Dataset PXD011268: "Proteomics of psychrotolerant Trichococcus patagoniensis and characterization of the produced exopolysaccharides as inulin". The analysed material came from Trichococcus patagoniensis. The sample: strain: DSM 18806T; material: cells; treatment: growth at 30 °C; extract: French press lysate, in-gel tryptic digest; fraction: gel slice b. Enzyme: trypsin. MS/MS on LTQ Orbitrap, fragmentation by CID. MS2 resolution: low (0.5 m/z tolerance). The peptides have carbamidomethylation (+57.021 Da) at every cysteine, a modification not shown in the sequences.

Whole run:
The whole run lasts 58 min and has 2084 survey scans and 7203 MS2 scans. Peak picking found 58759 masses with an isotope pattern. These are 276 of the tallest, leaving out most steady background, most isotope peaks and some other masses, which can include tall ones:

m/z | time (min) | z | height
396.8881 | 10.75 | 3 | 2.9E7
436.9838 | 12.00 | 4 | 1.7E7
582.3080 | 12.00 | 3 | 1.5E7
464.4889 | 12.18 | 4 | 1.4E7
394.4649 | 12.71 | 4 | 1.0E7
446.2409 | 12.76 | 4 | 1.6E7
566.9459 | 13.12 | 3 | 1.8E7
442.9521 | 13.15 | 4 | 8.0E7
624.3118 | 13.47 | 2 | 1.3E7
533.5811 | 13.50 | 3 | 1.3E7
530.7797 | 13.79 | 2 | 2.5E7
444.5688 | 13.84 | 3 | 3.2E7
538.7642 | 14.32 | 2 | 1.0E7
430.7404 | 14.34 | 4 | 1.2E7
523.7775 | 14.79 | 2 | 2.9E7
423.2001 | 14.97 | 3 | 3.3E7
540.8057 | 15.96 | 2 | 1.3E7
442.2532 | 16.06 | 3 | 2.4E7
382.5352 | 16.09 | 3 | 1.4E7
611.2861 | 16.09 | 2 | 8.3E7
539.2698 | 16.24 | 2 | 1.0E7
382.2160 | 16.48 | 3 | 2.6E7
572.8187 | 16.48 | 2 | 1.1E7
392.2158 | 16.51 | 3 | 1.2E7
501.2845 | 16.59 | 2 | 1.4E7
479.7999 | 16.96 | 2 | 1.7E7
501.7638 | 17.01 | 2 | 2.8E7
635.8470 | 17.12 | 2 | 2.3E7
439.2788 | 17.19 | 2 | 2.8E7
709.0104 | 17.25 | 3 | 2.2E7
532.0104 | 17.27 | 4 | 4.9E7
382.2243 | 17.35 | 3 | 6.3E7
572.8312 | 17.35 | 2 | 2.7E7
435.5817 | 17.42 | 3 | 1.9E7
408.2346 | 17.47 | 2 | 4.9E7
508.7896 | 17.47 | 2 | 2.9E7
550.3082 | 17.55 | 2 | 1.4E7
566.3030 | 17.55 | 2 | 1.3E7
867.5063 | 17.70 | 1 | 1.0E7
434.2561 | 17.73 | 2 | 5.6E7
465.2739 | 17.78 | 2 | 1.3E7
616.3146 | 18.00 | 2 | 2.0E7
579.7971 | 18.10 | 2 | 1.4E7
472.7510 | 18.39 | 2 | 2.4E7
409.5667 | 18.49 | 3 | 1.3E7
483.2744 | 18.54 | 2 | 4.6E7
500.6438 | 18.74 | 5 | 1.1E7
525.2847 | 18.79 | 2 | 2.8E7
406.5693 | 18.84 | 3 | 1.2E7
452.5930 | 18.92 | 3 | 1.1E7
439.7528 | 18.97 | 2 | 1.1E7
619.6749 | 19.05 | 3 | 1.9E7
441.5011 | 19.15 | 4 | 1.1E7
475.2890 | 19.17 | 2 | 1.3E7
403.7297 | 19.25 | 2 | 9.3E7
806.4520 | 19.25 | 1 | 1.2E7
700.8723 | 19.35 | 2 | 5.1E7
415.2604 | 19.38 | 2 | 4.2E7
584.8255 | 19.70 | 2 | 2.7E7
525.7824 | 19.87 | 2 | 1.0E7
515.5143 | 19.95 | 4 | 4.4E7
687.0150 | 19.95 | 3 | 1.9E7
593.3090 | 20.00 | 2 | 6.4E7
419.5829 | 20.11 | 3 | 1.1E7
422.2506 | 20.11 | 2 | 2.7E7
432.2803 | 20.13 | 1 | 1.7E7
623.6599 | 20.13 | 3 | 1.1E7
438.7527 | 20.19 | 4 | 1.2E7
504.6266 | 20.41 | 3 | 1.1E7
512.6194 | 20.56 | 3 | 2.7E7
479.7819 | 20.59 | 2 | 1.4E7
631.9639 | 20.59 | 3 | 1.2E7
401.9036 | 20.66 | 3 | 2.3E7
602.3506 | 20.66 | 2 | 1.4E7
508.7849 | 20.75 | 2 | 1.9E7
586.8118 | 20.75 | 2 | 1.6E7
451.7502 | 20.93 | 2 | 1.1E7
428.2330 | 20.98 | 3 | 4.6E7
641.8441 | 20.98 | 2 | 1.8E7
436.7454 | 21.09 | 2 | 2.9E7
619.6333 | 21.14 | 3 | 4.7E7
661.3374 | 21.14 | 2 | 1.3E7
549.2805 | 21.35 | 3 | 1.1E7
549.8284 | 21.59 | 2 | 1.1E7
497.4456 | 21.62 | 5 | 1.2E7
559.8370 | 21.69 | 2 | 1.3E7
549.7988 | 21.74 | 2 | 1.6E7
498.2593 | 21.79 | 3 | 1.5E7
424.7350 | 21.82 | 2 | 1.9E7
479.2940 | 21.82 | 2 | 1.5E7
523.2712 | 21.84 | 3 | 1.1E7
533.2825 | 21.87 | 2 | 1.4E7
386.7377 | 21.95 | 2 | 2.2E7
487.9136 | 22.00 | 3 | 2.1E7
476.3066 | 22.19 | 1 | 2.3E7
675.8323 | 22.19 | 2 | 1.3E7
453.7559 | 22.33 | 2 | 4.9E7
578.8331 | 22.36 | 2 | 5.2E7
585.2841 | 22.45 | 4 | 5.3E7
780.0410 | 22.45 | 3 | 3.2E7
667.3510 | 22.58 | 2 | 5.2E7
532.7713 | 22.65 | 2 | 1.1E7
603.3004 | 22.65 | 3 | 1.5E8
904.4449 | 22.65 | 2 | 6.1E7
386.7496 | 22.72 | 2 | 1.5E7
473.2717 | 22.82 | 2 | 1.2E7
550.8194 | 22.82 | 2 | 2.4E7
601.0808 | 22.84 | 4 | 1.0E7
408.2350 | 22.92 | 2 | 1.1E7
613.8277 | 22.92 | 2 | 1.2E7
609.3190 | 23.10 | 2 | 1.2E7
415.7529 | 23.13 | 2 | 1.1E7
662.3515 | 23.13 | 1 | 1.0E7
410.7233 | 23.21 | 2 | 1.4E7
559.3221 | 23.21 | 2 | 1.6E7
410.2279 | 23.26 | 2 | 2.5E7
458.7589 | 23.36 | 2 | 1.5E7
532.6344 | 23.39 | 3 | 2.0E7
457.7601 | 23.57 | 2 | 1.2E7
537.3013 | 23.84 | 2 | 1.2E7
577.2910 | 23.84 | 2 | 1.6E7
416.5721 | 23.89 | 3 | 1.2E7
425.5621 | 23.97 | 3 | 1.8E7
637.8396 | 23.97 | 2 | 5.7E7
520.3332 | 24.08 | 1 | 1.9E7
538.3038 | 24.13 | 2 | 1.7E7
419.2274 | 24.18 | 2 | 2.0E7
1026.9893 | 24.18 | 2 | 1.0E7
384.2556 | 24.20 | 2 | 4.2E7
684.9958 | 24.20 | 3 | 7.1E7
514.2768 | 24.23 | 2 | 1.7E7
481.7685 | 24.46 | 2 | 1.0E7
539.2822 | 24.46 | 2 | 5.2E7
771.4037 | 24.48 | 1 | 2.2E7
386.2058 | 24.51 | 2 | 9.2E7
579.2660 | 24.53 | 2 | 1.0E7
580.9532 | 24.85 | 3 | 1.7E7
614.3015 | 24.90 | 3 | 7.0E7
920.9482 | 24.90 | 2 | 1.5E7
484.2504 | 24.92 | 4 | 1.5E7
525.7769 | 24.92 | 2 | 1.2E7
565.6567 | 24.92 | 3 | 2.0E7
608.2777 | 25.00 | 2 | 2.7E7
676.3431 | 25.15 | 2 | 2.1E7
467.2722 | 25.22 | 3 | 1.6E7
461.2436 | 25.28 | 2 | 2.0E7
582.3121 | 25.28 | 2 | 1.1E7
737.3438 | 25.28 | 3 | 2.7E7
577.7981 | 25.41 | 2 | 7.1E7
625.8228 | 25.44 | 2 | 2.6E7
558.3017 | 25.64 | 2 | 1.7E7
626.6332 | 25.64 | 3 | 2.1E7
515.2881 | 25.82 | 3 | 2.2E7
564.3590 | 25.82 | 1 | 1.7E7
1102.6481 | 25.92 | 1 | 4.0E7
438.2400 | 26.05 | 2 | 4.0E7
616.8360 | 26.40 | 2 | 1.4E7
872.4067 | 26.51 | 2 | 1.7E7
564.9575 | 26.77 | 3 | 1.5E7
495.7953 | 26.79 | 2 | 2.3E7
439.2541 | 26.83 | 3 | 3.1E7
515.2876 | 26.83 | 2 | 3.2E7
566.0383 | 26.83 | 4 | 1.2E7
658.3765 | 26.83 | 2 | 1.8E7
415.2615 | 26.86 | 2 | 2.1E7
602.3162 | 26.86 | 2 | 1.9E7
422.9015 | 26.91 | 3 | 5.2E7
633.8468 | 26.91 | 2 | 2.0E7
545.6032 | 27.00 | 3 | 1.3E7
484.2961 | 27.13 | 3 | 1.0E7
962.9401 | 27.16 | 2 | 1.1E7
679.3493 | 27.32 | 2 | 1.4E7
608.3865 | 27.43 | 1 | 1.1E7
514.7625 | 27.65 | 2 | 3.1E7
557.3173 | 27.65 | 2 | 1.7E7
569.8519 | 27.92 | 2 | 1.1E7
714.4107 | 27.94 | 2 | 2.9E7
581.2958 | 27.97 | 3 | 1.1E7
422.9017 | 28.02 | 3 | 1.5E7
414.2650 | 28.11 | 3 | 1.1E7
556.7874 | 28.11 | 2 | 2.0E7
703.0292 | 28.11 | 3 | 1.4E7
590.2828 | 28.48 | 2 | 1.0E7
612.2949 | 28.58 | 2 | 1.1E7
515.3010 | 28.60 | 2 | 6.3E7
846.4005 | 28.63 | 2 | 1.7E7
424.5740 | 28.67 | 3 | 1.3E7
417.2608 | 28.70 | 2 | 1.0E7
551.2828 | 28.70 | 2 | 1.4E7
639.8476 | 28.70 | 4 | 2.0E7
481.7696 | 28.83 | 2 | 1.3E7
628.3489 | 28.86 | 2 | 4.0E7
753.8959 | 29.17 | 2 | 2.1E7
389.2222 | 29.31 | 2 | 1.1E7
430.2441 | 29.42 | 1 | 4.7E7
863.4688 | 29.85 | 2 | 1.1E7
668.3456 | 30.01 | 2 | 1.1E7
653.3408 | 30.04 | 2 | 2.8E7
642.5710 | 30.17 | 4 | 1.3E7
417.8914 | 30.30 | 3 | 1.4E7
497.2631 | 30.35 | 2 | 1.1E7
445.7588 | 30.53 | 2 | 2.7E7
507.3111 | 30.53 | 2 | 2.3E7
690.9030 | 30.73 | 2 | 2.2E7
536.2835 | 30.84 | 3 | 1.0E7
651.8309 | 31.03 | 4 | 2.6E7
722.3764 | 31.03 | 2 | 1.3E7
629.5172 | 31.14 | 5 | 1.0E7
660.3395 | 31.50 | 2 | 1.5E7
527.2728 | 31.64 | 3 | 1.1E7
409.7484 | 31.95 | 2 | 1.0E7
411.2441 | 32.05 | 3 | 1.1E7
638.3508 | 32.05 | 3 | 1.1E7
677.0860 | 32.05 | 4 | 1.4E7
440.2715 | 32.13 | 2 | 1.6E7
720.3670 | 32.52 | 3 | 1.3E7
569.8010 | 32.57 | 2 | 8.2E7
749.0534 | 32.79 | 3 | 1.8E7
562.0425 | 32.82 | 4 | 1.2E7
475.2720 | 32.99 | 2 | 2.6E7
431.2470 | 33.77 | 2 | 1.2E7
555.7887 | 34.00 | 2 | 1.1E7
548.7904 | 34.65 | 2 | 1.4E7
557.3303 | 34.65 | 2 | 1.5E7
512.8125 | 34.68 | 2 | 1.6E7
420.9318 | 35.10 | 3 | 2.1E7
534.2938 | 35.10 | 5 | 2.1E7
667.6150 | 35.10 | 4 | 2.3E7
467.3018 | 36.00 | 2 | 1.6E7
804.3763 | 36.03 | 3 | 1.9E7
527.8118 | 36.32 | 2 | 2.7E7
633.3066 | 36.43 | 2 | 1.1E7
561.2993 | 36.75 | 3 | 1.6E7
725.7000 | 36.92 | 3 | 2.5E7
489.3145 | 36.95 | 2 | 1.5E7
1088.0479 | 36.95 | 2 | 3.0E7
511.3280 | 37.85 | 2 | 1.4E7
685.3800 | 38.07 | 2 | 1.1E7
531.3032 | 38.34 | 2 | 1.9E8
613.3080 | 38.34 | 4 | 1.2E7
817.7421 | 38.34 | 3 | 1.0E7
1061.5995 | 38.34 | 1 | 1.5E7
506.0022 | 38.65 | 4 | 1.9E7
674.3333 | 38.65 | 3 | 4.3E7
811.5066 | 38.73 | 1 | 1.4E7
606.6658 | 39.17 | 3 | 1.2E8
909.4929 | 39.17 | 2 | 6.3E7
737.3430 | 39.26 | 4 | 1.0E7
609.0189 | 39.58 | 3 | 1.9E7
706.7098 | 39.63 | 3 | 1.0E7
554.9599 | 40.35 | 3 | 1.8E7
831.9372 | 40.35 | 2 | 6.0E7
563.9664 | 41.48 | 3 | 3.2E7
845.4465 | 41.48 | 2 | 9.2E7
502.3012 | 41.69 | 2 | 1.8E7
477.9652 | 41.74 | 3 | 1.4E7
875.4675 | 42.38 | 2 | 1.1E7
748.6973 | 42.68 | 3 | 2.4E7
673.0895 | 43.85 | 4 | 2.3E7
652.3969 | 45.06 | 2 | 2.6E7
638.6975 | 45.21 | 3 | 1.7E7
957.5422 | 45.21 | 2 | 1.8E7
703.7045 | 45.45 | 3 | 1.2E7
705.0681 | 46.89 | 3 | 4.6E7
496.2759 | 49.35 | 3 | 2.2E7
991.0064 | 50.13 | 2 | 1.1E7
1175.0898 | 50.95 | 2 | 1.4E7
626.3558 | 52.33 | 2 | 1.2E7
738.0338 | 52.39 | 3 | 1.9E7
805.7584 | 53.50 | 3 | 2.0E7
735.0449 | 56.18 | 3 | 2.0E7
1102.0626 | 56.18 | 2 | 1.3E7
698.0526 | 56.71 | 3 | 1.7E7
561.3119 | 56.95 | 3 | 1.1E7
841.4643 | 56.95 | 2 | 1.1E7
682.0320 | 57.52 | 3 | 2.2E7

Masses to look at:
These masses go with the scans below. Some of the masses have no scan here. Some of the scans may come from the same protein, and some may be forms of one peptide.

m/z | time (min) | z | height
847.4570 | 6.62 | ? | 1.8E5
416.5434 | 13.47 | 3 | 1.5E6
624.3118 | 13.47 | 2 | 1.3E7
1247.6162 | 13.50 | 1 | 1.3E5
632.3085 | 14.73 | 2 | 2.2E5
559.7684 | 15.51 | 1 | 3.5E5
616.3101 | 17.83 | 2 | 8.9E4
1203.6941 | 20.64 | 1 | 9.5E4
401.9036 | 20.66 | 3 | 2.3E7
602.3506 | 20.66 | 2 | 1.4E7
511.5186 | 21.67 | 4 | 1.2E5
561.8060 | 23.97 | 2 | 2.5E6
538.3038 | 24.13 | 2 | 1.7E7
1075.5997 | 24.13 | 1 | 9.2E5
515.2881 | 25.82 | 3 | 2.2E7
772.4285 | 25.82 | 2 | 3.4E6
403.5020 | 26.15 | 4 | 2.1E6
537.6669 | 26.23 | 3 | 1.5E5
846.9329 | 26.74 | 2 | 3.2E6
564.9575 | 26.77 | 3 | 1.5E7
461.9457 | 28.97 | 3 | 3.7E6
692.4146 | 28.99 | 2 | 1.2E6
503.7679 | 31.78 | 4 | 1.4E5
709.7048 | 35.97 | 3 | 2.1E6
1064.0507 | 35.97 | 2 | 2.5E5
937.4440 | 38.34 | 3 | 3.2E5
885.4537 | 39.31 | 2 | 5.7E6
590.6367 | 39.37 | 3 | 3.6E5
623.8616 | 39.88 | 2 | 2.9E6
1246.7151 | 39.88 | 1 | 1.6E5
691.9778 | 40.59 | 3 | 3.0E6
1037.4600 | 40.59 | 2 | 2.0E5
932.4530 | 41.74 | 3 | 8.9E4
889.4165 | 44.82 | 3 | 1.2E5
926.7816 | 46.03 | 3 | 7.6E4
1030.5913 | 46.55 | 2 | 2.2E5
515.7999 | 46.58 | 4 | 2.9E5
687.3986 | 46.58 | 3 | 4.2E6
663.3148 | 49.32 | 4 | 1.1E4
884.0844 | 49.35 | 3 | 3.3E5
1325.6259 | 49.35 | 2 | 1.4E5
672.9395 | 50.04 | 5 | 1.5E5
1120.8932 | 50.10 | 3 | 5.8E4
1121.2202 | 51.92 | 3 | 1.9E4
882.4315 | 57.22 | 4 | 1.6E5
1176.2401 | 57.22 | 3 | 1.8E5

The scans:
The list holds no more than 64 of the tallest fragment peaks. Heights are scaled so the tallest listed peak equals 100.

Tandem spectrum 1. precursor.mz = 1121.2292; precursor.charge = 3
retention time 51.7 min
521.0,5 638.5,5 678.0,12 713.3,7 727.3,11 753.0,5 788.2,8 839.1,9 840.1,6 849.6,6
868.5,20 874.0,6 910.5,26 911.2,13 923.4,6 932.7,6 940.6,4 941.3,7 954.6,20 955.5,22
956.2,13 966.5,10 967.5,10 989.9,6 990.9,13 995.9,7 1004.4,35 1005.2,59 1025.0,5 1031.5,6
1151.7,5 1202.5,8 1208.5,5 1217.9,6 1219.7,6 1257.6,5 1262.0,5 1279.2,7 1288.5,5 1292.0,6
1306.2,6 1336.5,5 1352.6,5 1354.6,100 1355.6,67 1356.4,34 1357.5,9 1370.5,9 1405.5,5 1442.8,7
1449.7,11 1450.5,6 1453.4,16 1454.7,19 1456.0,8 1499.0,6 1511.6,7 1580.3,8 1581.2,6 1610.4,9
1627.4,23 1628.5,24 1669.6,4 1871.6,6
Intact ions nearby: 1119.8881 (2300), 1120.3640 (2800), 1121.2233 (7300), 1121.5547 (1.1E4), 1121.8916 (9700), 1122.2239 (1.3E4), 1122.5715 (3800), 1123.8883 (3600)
Fragment annotation:
mz,ion
839.1,y8
1257.6,y12
1354.6,y13 +P
678.0,y13^2
1453.4,y14 +V
727.3,y14^2
868.5,y17^2 +PLA
1151.7,y21^2
1449.7,y27^2
966.5,y27^3
1370.5,b12
1627.4,b14 +QE
954.6,b17^2 +PLA
1004.4,b18^2 +V
1262.0,b23^2
1454.7,b27^2
1336.5,y13-H2O
923.4,y18-H2O^2
1279.2,y24-H2O^2
941.3,b9-H2O
1610.4,b14-NH3
910.5,y9 or b16-H2O^2
1005.2,y28^3 or y10-H2O
840.1,y8 iso1
1355.6,y13 iso1
1628.5,b14 iso1
Top candidate: YGEN[Deamidated]GHQTATFYQEPLAVPFSIASAVQLHGK, probability 45%; else YGENGHQ[Deamidated]TATFYQEPLAVPFSIASAVQLHGK, probability 30%; else YGENGHQTATFYQ[Deamidated]EPLAVPFSIASAVQLHGK, probability 15%
The fragments leave the site open.

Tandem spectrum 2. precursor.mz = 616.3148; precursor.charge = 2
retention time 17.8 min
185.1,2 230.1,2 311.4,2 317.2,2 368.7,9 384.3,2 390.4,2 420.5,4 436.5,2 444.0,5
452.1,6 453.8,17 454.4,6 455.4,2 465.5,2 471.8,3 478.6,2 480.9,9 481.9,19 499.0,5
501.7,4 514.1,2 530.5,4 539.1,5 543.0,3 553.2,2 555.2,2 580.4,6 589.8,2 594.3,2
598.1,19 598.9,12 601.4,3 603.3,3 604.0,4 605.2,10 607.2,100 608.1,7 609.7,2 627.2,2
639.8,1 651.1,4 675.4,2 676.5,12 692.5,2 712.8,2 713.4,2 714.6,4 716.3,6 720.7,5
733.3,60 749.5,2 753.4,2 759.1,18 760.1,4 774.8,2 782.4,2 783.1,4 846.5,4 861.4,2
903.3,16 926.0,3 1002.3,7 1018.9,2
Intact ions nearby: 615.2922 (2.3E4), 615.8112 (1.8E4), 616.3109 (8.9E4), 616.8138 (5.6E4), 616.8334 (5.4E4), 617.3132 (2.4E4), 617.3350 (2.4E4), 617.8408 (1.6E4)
Fragment annotation:
mz,ion
605.2,y5
676.5,y6 +A
733.3,y7 +G
846.5,y8 +I
903.3,y9 +G
452.1,y9^2
1002.3,y10 +V
501.7,y10^2
499.0,b5
627.2,b7 +GA
716.3,y7-NH3
480.9,b5-H2O
539.1,b6-NH3
607.2,precursor-H2O^2
Top candidate: QTVGIGAGQMNR, probability 99%

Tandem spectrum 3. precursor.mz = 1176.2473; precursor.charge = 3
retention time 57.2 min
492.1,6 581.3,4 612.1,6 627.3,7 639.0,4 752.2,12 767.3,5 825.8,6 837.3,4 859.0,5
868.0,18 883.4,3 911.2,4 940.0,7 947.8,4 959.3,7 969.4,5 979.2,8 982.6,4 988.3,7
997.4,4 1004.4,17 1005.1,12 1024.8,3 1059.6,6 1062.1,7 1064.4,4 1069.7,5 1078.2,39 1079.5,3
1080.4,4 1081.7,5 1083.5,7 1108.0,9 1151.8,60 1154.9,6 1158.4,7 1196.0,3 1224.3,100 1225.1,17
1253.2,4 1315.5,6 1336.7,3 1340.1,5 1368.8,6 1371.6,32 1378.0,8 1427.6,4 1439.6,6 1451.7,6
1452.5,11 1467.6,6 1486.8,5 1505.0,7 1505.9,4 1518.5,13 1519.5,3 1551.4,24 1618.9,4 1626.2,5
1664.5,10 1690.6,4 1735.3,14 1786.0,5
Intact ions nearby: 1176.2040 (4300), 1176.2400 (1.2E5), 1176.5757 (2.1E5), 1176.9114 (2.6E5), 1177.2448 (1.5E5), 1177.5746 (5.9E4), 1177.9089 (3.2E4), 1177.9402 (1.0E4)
Fragment annotation:
mz,ion
767.3,y7
1224.3,y11
1518.5,y13 +FF
988.3,y18^2
1315.5,y25^2
1452.5,b15
1551.4,b16 +V
1664.5,b17 +L
868.0,b18^2 +A
969.4,b20^2 +SD
1005.1,b21^2 +A
1078.2,b22^2 +F
1151.8,b23^2 +F
1690.6,b33^2
979.2,y9-NH3 or y18-H2O^2
1371.6,y12 or b27-H2O^2
1225.1,y11 iso1
1519.5,y13 iso1
Top candidate: IAIEQAEAANAIEGAVLASDAFFPMNDSVEYAAK, probability 90%

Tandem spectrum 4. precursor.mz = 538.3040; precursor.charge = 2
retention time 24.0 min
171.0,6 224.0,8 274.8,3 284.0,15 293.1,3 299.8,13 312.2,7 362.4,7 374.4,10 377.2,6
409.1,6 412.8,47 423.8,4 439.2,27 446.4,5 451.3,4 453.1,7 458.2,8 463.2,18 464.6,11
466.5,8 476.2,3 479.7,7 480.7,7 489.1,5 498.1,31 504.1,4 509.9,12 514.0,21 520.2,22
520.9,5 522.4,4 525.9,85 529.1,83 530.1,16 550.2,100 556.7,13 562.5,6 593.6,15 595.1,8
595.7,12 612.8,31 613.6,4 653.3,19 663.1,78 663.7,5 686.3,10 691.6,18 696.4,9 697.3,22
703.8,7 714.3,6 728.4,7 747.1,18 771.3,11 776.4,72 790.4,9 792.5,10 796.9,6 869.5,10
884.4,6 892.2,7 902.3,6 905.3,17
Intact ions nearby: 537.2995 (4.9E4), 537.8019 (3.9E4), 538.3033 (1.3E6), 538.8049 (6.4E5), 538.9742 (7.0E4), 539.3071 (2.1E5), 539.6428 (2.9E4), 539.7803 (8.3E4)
Fragment annotation:
mz,ion
463.2,y5
550.2,y6 +S
663.1,y7 +I
776.4,y8 +I
905.3,y9 +E
453.1,y9^2
509.9,y10^2 +I
171.0,b2 +GI
299.8,b3 +E
412.8,b4 +I
714.3,b7 +IST
771.3,b8 +G
595.1,b6-H2O
686.3,a7
529.1,precursor-H2O^2
Top candidate: GIEIISTGGTK, probability 99%

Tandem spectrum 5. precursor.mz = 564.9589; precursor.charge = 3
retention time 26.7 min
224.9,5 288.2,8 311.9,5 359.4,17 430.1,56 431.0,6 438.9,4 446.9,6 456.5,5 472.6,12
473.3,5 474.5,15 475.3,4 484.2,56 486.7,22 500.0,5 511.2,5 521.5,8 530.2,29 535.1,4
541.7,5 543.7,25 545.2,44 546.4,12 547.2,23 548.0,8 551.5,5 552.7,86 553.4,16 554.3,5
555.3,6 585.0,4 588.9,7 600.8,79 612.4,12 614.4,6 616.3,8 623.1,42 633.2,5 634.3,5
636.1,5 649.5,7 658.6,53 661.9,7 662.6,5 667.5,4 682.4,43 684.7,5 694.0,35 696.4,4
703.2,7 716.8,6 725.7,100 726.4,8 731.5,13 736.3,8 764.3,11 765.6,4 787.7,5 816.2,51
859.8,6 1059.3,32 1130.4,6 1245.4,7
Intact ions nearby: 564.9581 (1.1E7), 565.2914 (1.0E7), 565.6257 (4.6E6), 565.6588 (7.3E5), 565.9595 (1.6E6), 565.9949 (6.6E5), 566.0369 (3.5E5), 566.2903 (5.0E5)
Fragment annotation:
mz,ion
288.2,y2 +IR
359.4,y3 +A
545.2,y5 +DA
616.3,y6 +A
731.5,y7 +D
486.7,y9^2 +IK
543.7,y10^2 +N
600.8,y11^2 +N
682.4,y12^2 +Y
725.7,y13^2 +S
530.2,b9-H2O^2
430.1,y4 or y8^2
546.4,y5 iso1
Top candidate: ELSYNNIKDADAAIR, probability 99%

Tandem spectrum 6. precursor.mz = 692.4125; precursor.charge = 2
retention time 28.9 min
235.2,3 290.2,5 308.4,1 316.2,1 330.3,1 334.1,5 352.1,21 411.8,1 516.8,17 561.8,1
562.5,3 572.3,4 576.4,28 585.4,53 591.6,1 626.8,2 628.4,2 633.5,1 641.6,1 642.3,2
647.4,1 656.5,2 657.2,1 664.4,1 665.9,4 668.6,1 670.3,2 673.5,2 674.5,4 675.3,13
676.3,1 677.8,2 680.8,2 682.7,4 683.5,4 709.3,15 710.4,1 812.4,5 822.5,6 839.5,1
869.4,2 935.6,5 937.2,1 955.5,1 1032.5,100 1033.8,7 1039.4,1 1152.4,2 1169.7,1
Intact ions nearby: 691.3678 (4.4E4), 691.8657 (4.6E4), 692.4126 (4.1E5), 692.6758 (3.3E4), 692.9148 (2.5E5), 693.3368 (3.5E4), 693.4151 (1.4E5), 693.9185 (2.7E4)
Fragment annotation:
mz,ion
572.3,y6
709.3,y7 +H
822.5,y8 +I
935.6,y9 +L
1032.5,y10 +P
516.8,y10^2
585.4,y11^2 +H
352.1,b3 +TLH
562.5,b5 +PL
675.3,b6 +I
812.4,b7 +H
334.1,b3-H2O
576.4,y11-H2O^2 or b11^2
676.3,b6 iso1
710.4,y7 iso1
Top candidate: TLHPLIHGGLLGR, probability 99%

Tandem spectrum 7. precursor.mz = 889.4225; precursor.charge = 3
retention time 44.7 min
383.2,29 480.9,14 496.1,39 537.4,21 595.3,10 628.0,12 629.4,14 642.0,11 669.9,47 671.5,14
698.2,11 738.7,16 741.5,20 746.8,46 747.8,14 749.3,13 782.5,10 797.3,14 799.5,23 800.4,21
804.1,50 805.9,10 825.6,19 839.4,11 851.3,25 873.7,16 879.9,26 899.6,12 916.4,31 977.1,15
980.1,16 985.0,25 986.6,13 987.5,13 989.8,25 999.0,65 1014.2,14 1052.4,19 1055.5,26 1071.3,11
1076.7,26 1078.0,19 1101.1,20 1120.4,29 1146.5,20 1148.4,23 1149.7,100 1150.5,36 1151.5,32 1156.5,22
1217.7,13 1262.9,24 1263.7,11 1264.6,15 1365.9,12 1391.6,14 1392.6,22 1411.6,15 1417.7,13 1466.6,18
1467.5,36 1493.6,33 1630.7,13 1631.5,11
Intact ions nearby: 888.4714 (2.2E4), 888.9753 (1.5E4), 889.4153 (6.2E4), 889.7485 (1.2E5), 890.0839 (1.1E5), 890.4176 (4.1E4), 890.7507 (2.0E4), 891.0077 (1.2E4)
Fragment annotation:
mz,ion
851.3,y7
1055.5,y9 +GF
1156.5,y10 +T
999.0,y18^2
1411.6,b14
741.5,y13-H2O^2
496.1,b5-H2O
749.3,b8-H2O
1149.7,b12-H2O
746.8,b15-H2O^2
899.6,b18-H2O^2 or y16^2
1150.5,b12-H2O iso1
Top candidate: ALEEAGVPTISVEDVTGFPEM[Oxidation]MDGR, probability 50%; else ALEEAGVPTISVEDVTGFPEMM[Oxidation]DGR, probability 40%
The fragments leave the site open.

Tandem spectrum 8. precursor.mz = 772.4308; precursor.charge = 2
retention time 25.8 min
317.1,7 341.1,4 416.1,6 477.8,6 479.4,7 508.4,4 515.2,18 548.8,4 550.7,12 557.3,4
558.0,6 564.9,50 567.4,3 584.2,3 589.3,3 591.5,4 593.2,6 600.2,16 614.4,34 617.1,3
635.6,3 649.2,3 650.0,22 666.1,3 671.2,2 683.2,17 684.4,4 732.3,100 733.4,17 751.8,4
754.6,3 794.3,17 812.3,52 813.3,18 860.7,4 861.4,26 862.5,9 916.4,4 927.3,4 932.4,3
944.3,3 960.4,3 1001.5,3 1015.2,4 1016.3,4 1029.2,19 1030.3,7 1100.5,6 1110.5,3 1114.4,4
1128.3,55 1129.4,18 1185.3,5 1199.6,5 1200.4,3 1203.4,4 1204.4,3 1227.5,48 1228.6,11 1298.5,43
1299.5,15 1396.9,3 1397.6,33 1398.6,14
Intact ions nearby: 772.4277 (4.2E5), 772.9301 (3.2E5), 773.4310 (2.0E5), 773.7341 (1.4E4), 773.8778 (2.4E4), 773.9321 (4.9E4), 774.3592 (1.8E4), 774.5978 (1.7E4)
Fragment annotation:
mz,ion
317.1,y3 +AVK
416.1,y4 +V
515.2,y5 +V
683.2,y7 +PA
812.3,y8 +E
927.3,y9 +D
1203.4,y11 +EF
341.1,b3 +IAR
617.1,b5 +EF
732.3,b6 +D
861.4,b7 +E
1029.2,b9 +PA
1128.3,b10 +V
564.9,b10^2
1227.5,b11 +V
614.4,b11^2
1298.5,b12 +A
650.0,b12^2
1397.6,b13 +V
794.3,y8-H2O
600.2,b5-NH3
1110.5,b10-H2O
589.3,a5
1100.5,a10
1199.6,a11
684.4,y7 iso1
733.4,b6 iso1
813.3,y8 iso1
862.5,b7 iso1
1030.3,b9 iso1
1129.4,b10 iso1
1204.4,y11 iso1
1228.6,b11 iso1
1299.5,b12 iso1
1398.6,b13 iso1
Top candidate: IAREFDEPAVVAVK, probability 99%

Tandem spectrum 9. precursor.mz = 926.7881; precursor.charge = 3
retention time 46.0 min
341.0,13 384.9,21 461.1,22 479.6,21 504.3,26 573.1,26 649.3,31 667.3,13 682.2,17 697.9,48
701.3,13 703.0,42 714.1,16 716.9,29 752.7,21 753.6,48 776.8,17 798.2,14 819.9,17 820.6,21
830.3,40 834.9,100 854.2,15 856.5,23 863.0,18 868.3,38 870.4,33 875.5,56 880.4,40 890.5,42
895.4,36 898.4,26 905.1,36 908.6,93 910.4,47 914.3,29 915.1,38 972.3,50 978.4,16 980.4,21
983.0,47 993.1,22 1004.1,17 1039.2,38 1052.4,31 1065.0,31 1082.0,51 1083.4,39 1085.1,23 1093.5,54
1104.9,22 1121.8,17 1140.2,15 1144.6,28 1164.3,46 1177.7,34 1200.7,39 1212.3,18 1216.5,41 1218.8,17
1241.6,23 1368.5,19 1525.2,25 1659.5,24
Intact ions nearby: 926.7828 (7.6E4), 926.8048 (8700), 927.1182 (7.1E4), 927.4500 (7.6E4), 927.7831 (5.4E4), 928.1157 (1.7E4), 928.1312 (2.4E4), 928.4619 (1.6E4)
Fragment annotation:
mz,ion
1039.2,y9
1140.2,y10 +T
1104.9,y21^2
798.2,b8
895.4,b9 +P
819.9,b16^2
870.4,b17^2 +T
972.3,b19^2 +GF
1216.5,b23^2
461.1,y4-NH3
682.2,b7-NH3
978.4,b10-H2O
834.9,y7 or y15^2
Top candidate: KALEEAGVPTISVEDVTGFPEMMDGR, probability 90%

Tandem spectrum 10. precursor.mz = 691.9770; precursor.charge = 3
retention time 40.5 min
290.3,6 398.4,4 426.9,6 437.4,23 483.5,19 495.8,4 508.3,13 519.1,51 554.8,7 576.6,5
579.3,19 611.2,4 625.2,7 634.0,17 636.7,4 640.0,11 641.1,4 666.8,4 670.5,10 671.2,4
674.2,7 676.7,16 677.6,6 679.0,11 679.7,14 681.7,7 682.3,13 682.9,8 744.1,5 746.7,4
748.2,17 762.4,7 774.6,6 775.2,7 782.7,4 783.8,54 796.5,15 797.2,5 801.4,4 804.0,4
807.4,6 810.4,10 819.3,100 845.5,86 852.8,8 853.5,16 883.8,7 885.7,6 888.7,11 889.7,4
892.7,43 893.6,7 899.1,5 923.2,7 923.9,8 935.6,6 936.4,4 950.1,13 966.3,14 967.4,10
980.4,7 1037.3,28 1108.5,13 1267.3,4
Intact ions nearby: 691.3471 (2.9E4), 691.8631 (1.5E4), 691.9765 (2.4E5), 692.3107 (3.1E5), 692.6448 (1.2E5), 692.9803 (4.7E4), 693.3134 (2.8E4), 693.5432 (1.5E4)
Fragment annotation:
mz,ion
437.4,y3 +FDR
508.3,y4 +A
579.3,y5 +A
807.4,y7 +ID
1108.5,y10 +ADD
554.8,y10^2
640.0,y12^2 +GI
796.5,b7
853.5,b8 +G
966.3,b9 +I
483.5,b9^2
576.6,b11^2 +AD
748.2,b14^2 +DID
783.8,b15^2 +A
819.3,b16^2 +A
892.7,b17^2 +F
810.4,b16-H2O^2
519.1,y9^2 or b10^2
682.3,b13-NH3^2 or b13-H2O^2
1037.3,y9 or b10
967.4,b9 iso1
Top candidate: HMNPCGVGIADDIDAAFDR, probability 99%

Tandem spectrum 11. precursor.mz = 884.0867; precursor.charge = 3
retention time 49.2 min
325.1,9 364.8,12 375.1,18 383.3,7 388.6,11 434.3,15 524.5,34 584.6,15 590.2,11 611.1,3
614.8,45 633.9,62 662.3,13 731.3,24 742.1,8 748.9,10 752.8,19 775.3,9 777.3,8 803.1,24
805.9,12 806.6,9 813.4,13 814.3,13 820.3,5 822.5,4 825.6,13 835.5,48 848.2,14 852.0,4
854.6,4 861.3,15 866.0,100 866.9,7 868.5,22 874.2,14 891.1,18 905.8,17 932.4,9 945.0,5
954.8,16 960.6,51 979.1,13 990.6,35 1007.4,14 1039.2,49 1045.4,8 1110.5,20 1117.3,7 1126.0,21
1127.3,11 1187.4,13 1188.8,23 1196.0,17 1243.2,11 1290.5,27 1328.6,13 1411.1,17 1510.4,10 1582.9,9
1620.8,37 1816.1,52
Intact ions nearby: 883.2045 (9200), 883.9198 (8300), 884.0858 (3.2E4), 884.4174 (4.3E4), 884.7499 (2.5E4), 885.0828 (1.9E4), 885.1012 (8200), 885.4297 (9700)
Fragment annotation:
mz,ion
1039.2,y9
1582.9,y14
990.6,y18^2
1290.5,y24^2
868.5,b9
584.6,b12^2 +ISV
806.6,b16^2
1816.1,b18 +GF
835.5,y7 or y15^2
Top candidate: ALEEAGVPTISVEDVTGFPEMMDGR, probability 90%

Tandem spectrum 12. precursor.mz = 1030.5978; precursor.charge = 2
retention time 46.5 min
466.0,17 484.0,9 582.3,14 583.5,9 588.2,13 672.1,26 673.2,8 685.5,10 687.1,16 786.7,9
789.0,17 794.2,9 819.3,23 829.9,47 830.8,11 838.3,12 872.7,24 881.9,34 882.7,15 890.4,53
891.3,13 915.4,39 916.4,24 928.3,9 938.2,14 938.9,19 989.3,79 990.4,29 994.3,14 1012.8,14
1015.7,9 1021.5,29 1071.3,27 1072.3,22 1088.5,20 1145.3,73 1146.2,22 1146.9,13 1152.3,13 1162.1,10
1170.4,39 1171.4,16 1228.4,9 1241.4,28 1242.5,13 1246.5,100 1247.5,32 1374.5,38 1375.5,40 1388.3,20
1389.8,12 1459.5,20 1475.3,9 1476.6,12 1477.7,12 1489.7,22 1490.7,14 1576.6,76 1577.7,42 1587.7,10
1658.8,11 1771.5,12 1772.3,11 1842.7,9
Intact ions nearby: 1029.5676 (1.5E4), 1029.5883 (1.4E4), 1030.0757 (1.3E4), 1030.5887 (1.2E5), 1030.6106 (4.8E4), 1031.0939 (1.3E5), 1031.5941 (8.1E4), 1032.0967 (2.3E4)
Fragment annotation:
mz,ion
672.1,y7
819.3,y8 +F
890.4,y9 +A
989.3,y10 +V
1088.5,y11 +V
1145.3,y12 +G
1246.5,y13 +T
1374.5,y14 +K
1489.7,y15 +D
1576.6,y16 +S
789.0,y16^2
838.3,y17^2 +V
881.9,y18^2 +S
938.2,y19^2 +I
484.0,b5
915.4,b9
1071.3,b11 +GV
1170.4,b12 +V
1241.4,b13 +A
1388.3,b14 +F
1459.5,b15 +A
1587.7,b16 +Q
794.2,b16^2
1658.8,b17 +A
829.9,b17^2
1771.5,b18 +L
1842.7,b19 +A
1228.4,y13-H2O
466.0,b5-H2O
1152.3,b12-H2O
1021.5,precursor-H2O^2
673.2,y7 iso1
891.3,y9 iso1
916.4,b9 iso1
990.4,y10 iso1
1072.3,b11 iso1
1146.2,y12 iso1
1171.4,b12 iso1
1242.5,b13 iso1
1247.5,y13 iso1
1375.5,y14 iso1
1490.7,y15 iso1
1577.7,y16 iso1
Top candidate: ALISVSDKTGVVAFAQALAAK, probability 99%

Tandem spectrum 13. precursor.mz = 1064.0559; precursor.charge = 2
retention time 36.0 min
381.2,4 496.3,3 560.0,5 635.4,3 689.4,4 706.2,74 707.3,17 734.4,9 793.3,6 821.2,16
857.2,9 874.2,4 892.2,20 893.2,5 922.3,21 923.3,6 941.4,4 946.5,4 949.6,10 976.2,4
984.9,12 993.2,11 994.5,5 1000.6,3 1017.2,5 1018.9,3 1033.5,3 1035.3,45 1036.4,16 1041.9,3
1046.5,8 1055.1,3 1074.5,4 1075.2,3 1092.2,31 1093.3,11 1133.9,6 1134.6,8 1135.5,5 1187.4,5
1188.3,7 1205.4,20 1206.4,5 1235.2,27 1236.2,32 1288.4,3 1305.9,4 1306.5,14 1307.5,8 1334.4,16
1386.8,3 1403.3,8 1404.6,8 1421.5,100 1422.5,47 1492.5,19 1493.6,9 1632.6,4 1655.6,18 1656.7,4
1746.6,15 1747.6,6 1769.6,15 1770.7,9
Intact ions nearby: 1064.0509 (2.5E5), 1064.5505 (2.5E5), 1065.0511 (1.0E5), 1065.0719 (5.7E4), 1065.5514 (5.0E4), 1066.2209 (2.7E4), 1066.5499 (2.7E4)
Fragment annotation:
mz,ion
706.2,y6
821.2,y7 +D
922.3,y8 +T
1035.3,y9 +L
1235.2,y11 +TV
1334.4,y12 +V
1421.5,y13 +S
1492.5,y14 +A
1655.6,y15 +Y
1769.6,y16 +N
949.6,y17^2 +K
984.9,y18^2 +A
892.2,b9
993.2,b10 +T
1092.2,b11 +V
1205.4,b12 +L
1306.5,b13 +T
1746.6,b17
1017.2,y9-H2O
874.2,b9-H2O
976.2,b10-NH3
1075.2,b11-NH3
1187.4,b12-H2O
1188.3,b12-NH3
1288.4,b13-H2O
707.3,y6 iso1
893.2,b9 iso1
923.3,y8 iso1
1036.4,y9 iso1
1093.3,b11 iso1
1206.4,b12 iso1
1307.5,b13 iso1
1422.5,y13 iso1
1493.6,y14 iso1
1656.7,y15 iso1
1747.6,b17 iso1
1770.7,y16 iso1
Top candidate: SAAKNYASVTVLTDPIDYAK, probability 99%

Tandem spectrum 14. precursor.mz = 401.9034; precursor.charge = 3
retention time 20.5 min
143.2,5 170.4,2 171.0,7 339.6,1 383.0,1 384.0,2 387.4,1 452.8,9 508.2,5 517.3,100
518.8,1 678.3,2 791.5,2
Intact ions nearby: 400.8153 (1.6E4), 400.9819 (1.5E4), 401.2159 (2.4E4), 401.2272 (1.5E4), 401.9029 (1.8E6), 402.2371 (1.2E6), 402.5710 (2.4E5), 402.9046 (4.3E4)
Relative to scan 4, this peptide measures about 128.09 Da heavier. The peaks in common include scan 4's b2. Shifted by that mass, divided by the ion's charge: that scan's y6 to 678.3 (y7 here), y7 to 791.5 (y8 here), y9^2 to 517.3 (y10^2 here).
Fragment annotation:
mz,ion
678.3,y7
791.5,y8 +I
452.8,y9^2 +I
517.3,y10^2 +E
171.0,b2 +GI
143.2,a2
Top candidate: GIEIISTGGTKK, probability 90%

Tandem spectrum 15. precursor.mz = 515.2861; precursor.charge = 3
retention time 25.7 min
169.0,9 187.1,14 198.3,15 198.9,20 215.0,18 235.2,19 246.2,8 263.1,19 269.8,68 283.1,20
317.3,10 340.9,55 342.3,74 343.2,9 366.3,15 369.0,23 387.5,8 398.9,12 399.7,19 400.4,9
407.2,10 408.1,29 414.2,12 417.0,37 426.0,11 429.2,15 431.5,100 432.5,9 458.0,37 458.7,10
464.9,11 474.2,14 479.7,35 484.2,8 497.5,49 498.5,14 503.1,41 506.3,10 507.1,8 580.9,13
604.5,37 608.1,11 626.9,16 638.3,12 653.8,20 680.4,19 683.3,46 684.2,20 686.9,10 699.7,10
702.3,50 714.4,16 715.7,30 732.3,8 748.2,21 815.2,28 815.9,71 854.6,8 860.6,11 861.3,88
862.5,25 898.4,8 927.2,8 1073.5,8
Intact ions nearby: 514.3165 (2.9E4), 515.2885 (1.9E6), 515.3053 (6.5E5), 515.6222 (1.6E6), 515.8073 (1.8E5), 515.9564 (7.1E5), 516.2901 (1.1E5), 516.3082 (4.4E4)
The same neutral mass as scan 8, in a different charge state and at about the same time. Shared peaks include scan 8's b3, b6, b7, y3, y7 and y9.
Fragment annotation:
mz,ion
246.2,y2 +VK
317.3,y3 +A
683.3,y7
342.3,y7^2
927.2,y9 +DE
680.4,y12^2 +REF
715.7,y13^2 +A
340.9,b3 +IAR
732.3,b6 +EFD
861.3,b7 +E
431.5,b7^2
479.7,b8^2 +P
699.7,b13^2
506.3,b9-H2O^2
684.2,y7 iso1
Top candidate: IAREFDEPAVVAVK, probability 99%

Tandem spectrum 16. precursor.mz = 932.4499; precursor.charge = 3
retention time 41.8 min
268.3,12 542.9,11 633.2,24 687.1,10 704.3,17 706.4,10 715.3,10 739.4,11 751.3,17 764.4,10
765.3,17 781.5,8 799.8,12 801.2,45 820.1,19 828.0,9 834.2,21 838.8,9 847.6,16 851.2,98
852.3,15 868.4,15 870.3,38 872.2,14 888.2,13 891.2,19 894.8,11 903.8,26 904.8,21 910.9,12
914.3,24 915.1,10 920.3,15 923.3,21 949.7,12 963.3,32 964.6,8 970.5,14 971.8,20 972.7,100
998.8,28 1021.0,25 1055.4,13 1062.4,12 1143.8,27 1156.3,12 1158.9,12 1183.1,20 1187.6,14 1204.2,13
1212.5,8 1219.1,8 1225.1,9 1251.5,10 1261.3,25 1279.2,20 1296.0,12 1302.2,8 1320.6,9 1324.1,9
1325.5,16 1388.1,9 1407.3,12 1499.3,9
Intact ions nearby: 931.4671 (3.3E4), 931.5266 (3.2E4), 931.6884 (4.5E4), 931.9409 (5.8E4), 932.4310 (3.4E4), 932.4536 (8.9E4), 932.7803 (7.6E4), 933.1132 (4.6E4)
Fragment annotation:
mz,ion
851.2,y7
1055.4,y9 +GF
1156.3,y10 +T
799.8,y14^2
998.8,y18^2
820.1,b16^2
870.3,b17^2 +T
972.7,b19^2 +GF
1021.0,b20^2 +P
963.3,b19-H2O^2
852.3,y7 iso1
Top candidate: KALEEAGVPTISVEDVTGFPEM[Oxidation]MDGR with an M+1 precursor, probability 70%; else KALEEAGVPTISVEDVTGFPEMM[Oxidation]DGR with an M+1 precursor, probability 20%
The fragments leave the site open.

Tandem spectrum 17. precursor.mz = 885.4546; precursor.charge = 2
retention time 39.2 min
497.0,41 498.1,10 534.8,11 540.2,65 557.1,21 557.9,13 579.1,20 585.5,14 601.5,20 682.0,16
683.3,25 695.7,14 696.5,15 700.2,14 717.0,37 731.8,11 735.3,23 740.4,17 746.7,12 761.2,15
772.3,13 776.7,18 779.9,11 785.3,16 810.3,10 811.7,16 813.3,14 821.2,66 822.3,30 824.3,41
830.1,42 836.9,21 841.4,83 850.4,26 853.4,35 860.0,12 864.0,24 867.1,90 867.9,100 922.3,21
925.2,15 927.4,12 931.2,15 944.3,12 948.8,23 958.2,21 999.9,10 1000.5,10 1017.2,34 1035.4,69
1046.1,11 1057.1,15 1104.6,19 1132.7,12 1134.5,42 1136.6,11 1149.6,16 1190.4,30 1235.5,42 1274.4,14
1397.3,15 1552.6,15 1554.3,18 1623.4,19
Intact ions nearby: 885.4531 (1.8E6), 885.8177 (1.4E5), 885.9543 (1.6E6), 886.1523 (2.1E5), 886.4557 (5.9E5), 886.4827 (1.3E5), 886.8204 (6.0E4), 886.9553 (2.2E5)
Relative to scan 13, the neutral mass is about 357.20 Da lighter. Shared peaks include that scan's y7, y8, y9 and y11. Shifted by that mass: that scan's b11 to 735.3 (b7 here).
Fragment annotation:
mz,ion
821.2,y7
922.3,y8 +T
1035.4,y9 +L
1134.5,y10 +V
1235.5,y11 +T
746.7,y14^2 +ASV
735.3,b7
1274.4,b12
1552.6,b14 +DY
822.3,y7 iso1
Top candidate: NYASVTVLTDPIDYAK, probability 99%

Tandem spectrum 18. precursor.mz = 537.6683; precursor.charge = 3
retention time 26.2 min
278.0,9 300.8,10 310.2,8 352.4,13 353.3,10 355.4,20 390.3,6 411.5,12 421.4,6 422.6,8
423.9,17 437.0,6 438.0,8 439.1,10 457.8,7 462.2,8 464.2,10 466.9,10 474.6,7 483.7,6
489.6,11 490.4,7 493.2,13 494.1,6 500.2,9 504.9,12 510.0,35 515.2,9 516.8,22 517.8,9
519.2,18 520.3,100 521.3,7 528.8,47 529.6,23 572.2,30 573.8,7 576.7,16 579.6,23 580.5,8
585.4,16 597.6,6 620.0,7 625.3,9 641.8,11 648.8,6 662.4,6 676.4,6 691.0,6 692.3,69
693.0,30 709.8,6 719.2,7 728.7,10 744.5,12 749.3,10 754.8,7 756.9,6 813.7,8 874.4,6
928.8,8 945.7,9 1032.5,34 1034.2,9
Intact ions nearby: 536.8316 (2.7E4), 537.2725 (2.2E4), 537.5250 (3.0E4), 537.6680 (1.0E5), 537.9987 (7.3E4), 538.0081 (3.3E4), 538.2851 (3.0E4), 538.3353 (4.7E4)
Compared with scan 6, the neutral mass is about 227.17 Da heavier. Recurring here: that scan's y6, y10, y10^2 and y11^2.
Fragment annotation:
mz,ion
515.2,y5
572.2,y6 +G
355.4,y7^2 +H
1032.5,y10 +PLI
516.8,y10^2
585.4,y11^2 +H
641.8,y12^2 +L
692.3,y13^2 +T
462.2,y13^3
504.9,y14^3 +K
676.4,b6
520.3,b9^2 +LIH
719.2,b14^2
Top candidate: VKTLHPLIHGGLLGR, probability 99%

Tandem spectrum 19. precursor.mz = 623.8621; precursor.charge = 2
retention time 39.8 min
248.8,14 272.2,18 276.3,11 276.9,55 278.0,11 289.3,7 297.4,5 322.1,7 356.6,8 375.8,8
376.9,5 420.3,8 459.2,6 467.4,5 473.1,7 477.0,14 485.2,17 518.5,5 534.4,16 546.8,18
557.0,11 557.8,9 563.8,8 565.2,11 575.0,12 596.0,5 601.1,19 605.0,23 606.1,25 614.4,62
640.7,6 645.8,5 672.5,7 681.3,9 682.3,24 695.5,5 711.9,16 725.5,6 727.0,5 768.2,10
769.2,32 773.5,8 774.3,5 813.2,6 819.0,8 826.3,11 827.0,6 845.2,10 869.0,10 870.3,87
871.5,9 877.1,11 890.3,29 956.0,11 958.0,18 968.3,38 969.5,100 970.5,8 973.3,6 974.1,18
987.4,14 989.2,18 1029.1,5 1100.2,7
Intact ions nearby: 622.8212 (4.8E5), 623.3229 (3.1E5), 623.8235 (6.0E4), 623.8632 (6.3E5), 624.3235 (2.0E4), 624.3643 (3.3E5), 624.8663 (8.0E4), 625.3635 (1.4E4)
Relative to scan 12, this peptide measures about 813.47 Da lighter. Shared peaks include scan 12's y8, y9 and y10. Moved by the same mass: scan 12's b14 to 575.0 (b6 here), b17 to 845.2 (b9 here), b19 to 1029.1 (b11 here).
Fragment annotation:
mz,ion
473.1,y5
601.1,y6 +Q
819.0,y8 +FA
890.3,y9 +A
989.2,y10 +V
575.0,b6
845.2,b9 +AQA
1029.1,b11 +LA
1100.2,b12 +A
557.0,b6-H2O
614.4,precursor-H2O^2
Top candidate: TGVVAFAQALAAK, probability 99%

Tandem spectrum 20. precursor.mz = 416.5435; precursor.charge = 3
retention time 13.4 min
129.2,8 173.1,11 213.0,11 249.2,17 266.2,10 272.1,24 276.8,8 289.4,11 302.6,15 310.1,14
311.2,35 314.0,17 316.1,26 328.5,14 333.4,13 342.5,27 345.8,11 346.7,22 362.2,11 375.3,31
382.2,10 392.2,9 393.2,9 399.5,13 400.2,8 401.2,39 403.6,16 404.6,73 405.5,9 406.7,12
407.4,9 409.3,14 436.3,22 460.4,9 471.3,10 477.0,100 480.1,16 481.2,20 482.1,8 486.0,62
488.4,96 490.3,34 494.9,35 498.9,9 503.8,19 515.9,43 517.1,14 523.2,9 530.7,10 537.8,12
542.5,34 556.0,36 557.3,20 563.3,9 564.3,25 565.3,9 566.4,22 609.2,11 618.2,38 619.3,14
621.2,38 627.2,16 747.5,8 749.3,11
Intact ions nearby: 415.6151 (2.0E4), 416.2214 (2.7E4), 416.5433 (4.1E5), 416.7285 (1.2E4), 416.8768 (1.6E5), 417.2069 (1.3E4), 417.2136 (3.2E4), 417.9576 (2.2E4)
Relative to scan 2, this peptide measures about 15.99 Da heavier. Shifted by that mass, divided by the ion's charge: scan 2's y5 to 621.2, y7 to 749.3, y9^2 to 460.4.
Fragment annotation:
mz,ion
436.3,y3 +M[Oxidation]NR
564.3,y4 +Q
621.2,y5 +G
346.7,y6^2 +A
749.3,y7 +G
375.3,y7^2
460.4,y9^2 +GI
406.7,b9^2
272.1,y2-NH3
481.2,b5-H2O
311.2,y5^2 or b3-H2O
471.3,b10-H2O^2 or a5
482.1,b5-H2O iso1
565.3,y4 iso1
Top candidate: QTVGIGAGQM[Oxidation]NR, probability 99%

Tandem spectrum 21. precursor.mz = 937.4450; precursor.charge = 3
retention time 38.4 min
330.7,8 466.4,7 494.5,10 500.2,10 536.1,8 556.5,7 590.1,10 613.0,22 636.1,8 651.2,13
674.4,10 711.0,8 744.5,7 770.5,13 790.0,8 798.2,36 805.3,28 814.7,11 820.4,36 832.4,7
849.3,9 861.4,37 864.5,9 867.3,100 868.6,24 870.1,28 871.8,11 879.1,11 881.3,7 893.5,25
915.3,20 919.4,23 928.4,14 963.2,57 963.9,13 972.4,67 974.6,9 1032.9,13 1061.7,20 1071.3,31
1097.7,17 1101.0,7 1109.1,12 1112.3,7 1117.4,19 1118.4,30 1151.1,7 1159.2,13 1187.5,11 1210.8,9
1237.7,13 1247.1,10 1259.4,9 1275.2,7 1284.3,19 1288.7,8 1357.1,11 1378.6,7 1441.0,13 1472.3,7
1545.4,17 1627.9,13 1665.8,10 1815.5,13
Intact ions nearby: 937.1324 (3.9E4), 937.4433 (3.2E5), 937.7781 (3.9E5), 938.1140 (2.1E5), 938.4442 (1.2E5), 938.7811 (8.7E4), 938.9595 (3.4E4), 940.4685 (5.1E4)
Relative to scan 9, the neutral mass is about 31.97 Da heavier. Recurring here: that scan's b8, b16^2 and b19^2. Shifted by that mass: that scan's y9 to 1071.3.
Fragment annotation:
mz,ion
867.3,y7
1071.3,y9 +GF
536.1,y9^2
636.1,y11^2 +VT
798.2,b8
770.5,b15^2
820.4,b16^2 +V
972.4,b19^2 +TGF
1159.2,b22^2 +PEM[Oxidation]
849.3,y7-H2O
861.4,b17-H2O^2
963.9,b19-NH3^2 or b19-H2O^2
Top candidate: KALEEAGVPTISVEDVTGFPEM[Oxidation]M[Oxidation]DGR, probability 90%

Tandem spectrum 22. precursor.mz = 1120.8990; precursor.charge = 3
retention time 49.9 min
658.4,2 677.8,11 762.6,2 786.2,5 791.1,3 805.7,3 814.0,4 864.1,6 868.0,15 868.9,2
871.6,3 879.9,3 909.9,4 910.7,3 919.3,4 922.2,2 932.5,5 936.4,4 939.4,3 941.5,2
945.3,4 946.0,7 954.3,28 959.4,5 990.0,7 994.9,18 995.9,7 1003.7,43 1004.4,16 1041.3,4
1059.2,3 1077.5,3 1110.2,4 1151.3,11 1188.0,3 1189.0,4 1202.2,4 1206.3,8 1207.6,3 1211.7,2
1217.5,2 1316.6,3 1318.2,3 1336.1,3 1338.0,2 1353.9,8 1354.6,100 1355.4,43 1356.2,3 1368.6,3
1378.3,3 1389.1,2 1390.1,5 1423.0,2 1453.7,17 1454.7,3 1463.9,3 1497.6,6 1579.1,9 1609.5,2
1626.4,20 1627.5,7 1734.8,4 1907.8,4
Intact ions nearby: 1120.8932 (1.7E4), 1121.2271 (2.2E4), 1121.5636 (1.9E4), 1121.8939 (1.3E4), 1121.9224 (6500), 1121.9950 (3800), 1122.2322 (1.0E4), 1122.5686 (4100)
Fragment annotation:
mz,ion
1354.6,y13
677.8,y13^2
1453.7,y14 +V
1734.8,y17 +PLA
868.0,y17^2
932.5,y18^2 +E
1151.3,y21^2 +FYQ
1202.2,y22^2 +T
786.2,b7
1059.2,b10 +TAT
1206.3,b11 +F
1497.6,b13 +YQ
1626.4,b14 +E
1907.8,b17 +PLA
954.3,b17^2
1003.7,b18^2 +V
1390.1,b26^2
1579.1,b29^2 +QLH
1041.3,b10-H2O
1609.5,b14-NH3
994.9,b18-H2O^2
1355.4,y13 iso1
1454.7,y14 iso1
1627.5,b14 iso1
Top candidate: YGENGHQTATFYQEPLAVPFSIASAVQLHGK, probability 99%

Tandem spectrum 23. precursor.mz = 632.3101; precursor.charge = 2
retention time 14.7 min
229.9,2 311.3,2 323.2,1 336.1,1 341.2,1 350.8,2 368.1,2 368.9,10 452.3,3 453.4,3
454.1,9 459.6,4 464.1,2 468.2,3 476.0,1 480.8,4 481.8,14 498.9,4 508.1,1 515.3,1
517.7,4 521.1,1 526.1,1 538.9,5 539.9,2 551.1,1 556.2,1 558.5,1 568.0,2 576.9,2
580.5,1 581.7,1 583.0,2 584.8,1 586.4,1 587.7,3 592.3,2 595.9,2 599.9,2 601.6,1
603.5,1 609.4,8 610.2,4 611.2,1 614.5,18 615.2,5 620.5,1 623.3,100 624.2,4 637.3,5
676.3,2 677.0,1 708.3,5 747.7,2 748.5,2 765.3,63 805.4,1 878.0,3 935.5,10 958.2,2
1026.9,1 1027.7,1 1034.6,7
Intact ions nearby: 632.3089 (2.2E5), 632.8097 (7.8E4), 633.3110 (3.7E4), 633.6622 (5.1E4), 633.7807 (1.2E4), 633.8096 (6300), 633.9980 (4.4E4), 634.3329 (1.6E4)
Against scan 2, the neutral mass is about 31.99 Da heavier. Shifted by that mass, divided by the ion's charge: that scan's y5 to 637.3, y6 to 708.3, y7 to 765.3, y9 to 935.5, y9^2 to 468.2.
Fragment annotation:
mz,ion
452.3,y3 +M[Dioxidation]NR
637.3,y5 +GQ
708.3,y6 +A
765.3,y7 +G
935.5,y9 +GI
468.2,y9^2
1034.6,y10 +V
517.7,y10^2
311.3,b3-H2O
368.9,b4-NH3
609.4,b7-H2O
623.3,precursor-H2O^2
Top candidate: QTVGIGAGQM[Dioxidation]NR, probability 90%

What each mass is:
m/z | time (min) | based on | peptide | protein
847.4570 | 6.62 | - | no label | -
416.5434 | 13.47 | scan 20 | QTVGIGAGQM[Oxidation]NR | purH
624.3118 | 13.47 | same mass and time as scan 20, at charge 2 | QTVGIGAGQM[Oxidation]NR | purH
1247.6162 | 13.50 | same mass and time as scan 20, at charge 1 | QTVGIGAGQM[Oxidation]NR | purH
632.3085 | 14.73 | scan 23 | QTVGIGAGQM[Dioxidation]NR | purH
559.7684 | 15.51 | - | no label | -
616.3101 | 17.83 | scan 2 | QTVGIGAGQMNR | purH
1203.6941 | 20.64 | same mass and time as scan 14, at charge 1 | GIEIISTGGTKK | purH
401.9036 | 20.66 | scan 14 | GIEIISTGGTKK | purH
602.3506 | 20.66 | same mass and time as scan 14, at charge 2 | GIEIISTGGTKK | purH
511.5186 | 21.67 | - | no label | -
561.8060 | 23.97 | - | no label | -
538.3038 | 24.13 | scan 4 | GIEIISTGGTK | purH
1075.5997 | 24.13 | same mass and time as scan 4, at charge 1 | GIEIISTGGTK | purH
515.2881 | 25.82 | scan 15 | IAREFDEPAVVAVK | purH
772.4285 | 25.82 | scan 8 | IAREFDEPAVVAVK | purH
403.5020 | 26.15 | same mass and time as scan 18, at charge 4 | VKTLHPLIHGGLLGR | purH
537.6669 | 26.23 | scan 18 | VKTLHPLIHGGLLGR | purH
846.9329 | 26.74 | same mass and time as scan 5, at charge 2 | ELSYNNIKDADAAIR | purH
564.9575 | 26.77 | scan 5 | ELSYNNIKDADAAIR | purH
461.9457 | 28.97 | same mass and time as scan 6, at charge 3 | TLHPLIHGGLLGR | purH
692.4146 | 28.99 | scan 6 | TLHPLIHGGLLGR | purH
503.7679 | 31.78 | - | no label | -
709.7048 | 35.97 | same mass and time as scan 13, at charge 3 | SAAKNYASVTVLTDPIDYAK | purH
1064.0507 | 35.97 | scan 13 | SAAKNYASVTVLTDPIDYAK | purH
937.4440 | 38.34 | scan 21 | KALEEAGVPTISVEDVTGFPEM[Oxidation]M[Oxidation]DGR | purH
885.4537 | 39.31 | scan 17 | NYASVTVLTDPIDYAK | purH
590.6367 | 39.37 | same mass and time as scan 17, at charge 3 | NYASVTVLTDPIDYAK | purH
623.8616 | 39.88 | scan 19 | TGVVAFAQALAAK | purH
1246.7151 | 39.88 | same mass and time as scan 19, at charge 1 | TGVVAFAQALAAK | purH
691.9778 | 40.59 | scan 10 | HMNPCGVGIADDIDAAFDR | purH
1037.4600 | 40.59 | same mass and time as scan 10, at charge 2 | HMNPCGVGIADDIDAAFDR | purH
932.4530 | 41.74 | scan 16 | KALEEAGVPTISVEDVTGFPEM[Oxidation]MDGR with an M+1 precursor (site uncertain) | purH
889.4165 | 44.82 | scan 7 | ALEEAGVPTISVEDVTGFPEM[Oxidation]MDGR (site uncertain) | purH
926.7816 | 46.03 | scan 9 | KALEEAGVPTISVEDVTGFPEMMDGR | purH
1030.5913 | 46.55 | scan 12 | ALISVSDKTGVVAFAQALAAK | purH
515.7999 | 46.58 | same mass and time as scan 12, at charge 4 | ALISVSDKTGVVAFAQALAAK | purH
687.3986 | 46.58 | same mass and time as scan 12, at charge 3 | ALISVSDKTGVVAFAQALAAK | purH
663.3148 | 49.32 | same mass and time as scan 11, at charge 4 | ALEEAGVPTISVEDVTGFPEMMDGR | purH
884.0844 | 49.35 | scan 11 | ALEEAGVPTISVEDVTGFPEMMDGR | purH
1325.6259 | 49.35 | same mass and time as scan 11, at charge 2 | ALEEAGVPTISVEDVTGFPEMMDGR | purH
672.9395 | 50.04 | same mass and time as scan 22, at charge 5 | YGENGHQTATFYQEPLAVPFSIASAVQLHGK | purH
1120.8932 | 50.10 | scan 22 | YGENGHQTATFYQEPLAVPFSIASAVQLHGK | purH
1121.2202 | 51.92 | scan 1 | YGEN[Deamidated]GHQTATFYQEPLAVPFSIASAVQLHGK (site uncertain) | purH
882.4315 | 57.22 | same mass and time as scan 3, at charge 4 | IAIEQAEAANAIEGAVLASDAFFPMNDSVEYAAK | purH
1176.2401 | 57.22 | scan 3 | IAIEQAEAANAIEGAVLASDAFFPMNDSVEYAAK | purH

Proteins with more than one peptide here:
- Scans 1, 2, 3, 4, 5, 6, 7, 8, 9, 10, 11, 12, 13, 14, 15, 16, 17, 18, 19, 20, 21, 22 and 23: 16 peptides of Bifunctional purine biosynthesis protein PurH (purH, A0A2T5III6). These scans cover residues 4-76, 132-151, 213-291, 424-435 and 441-474 of its 513 residues.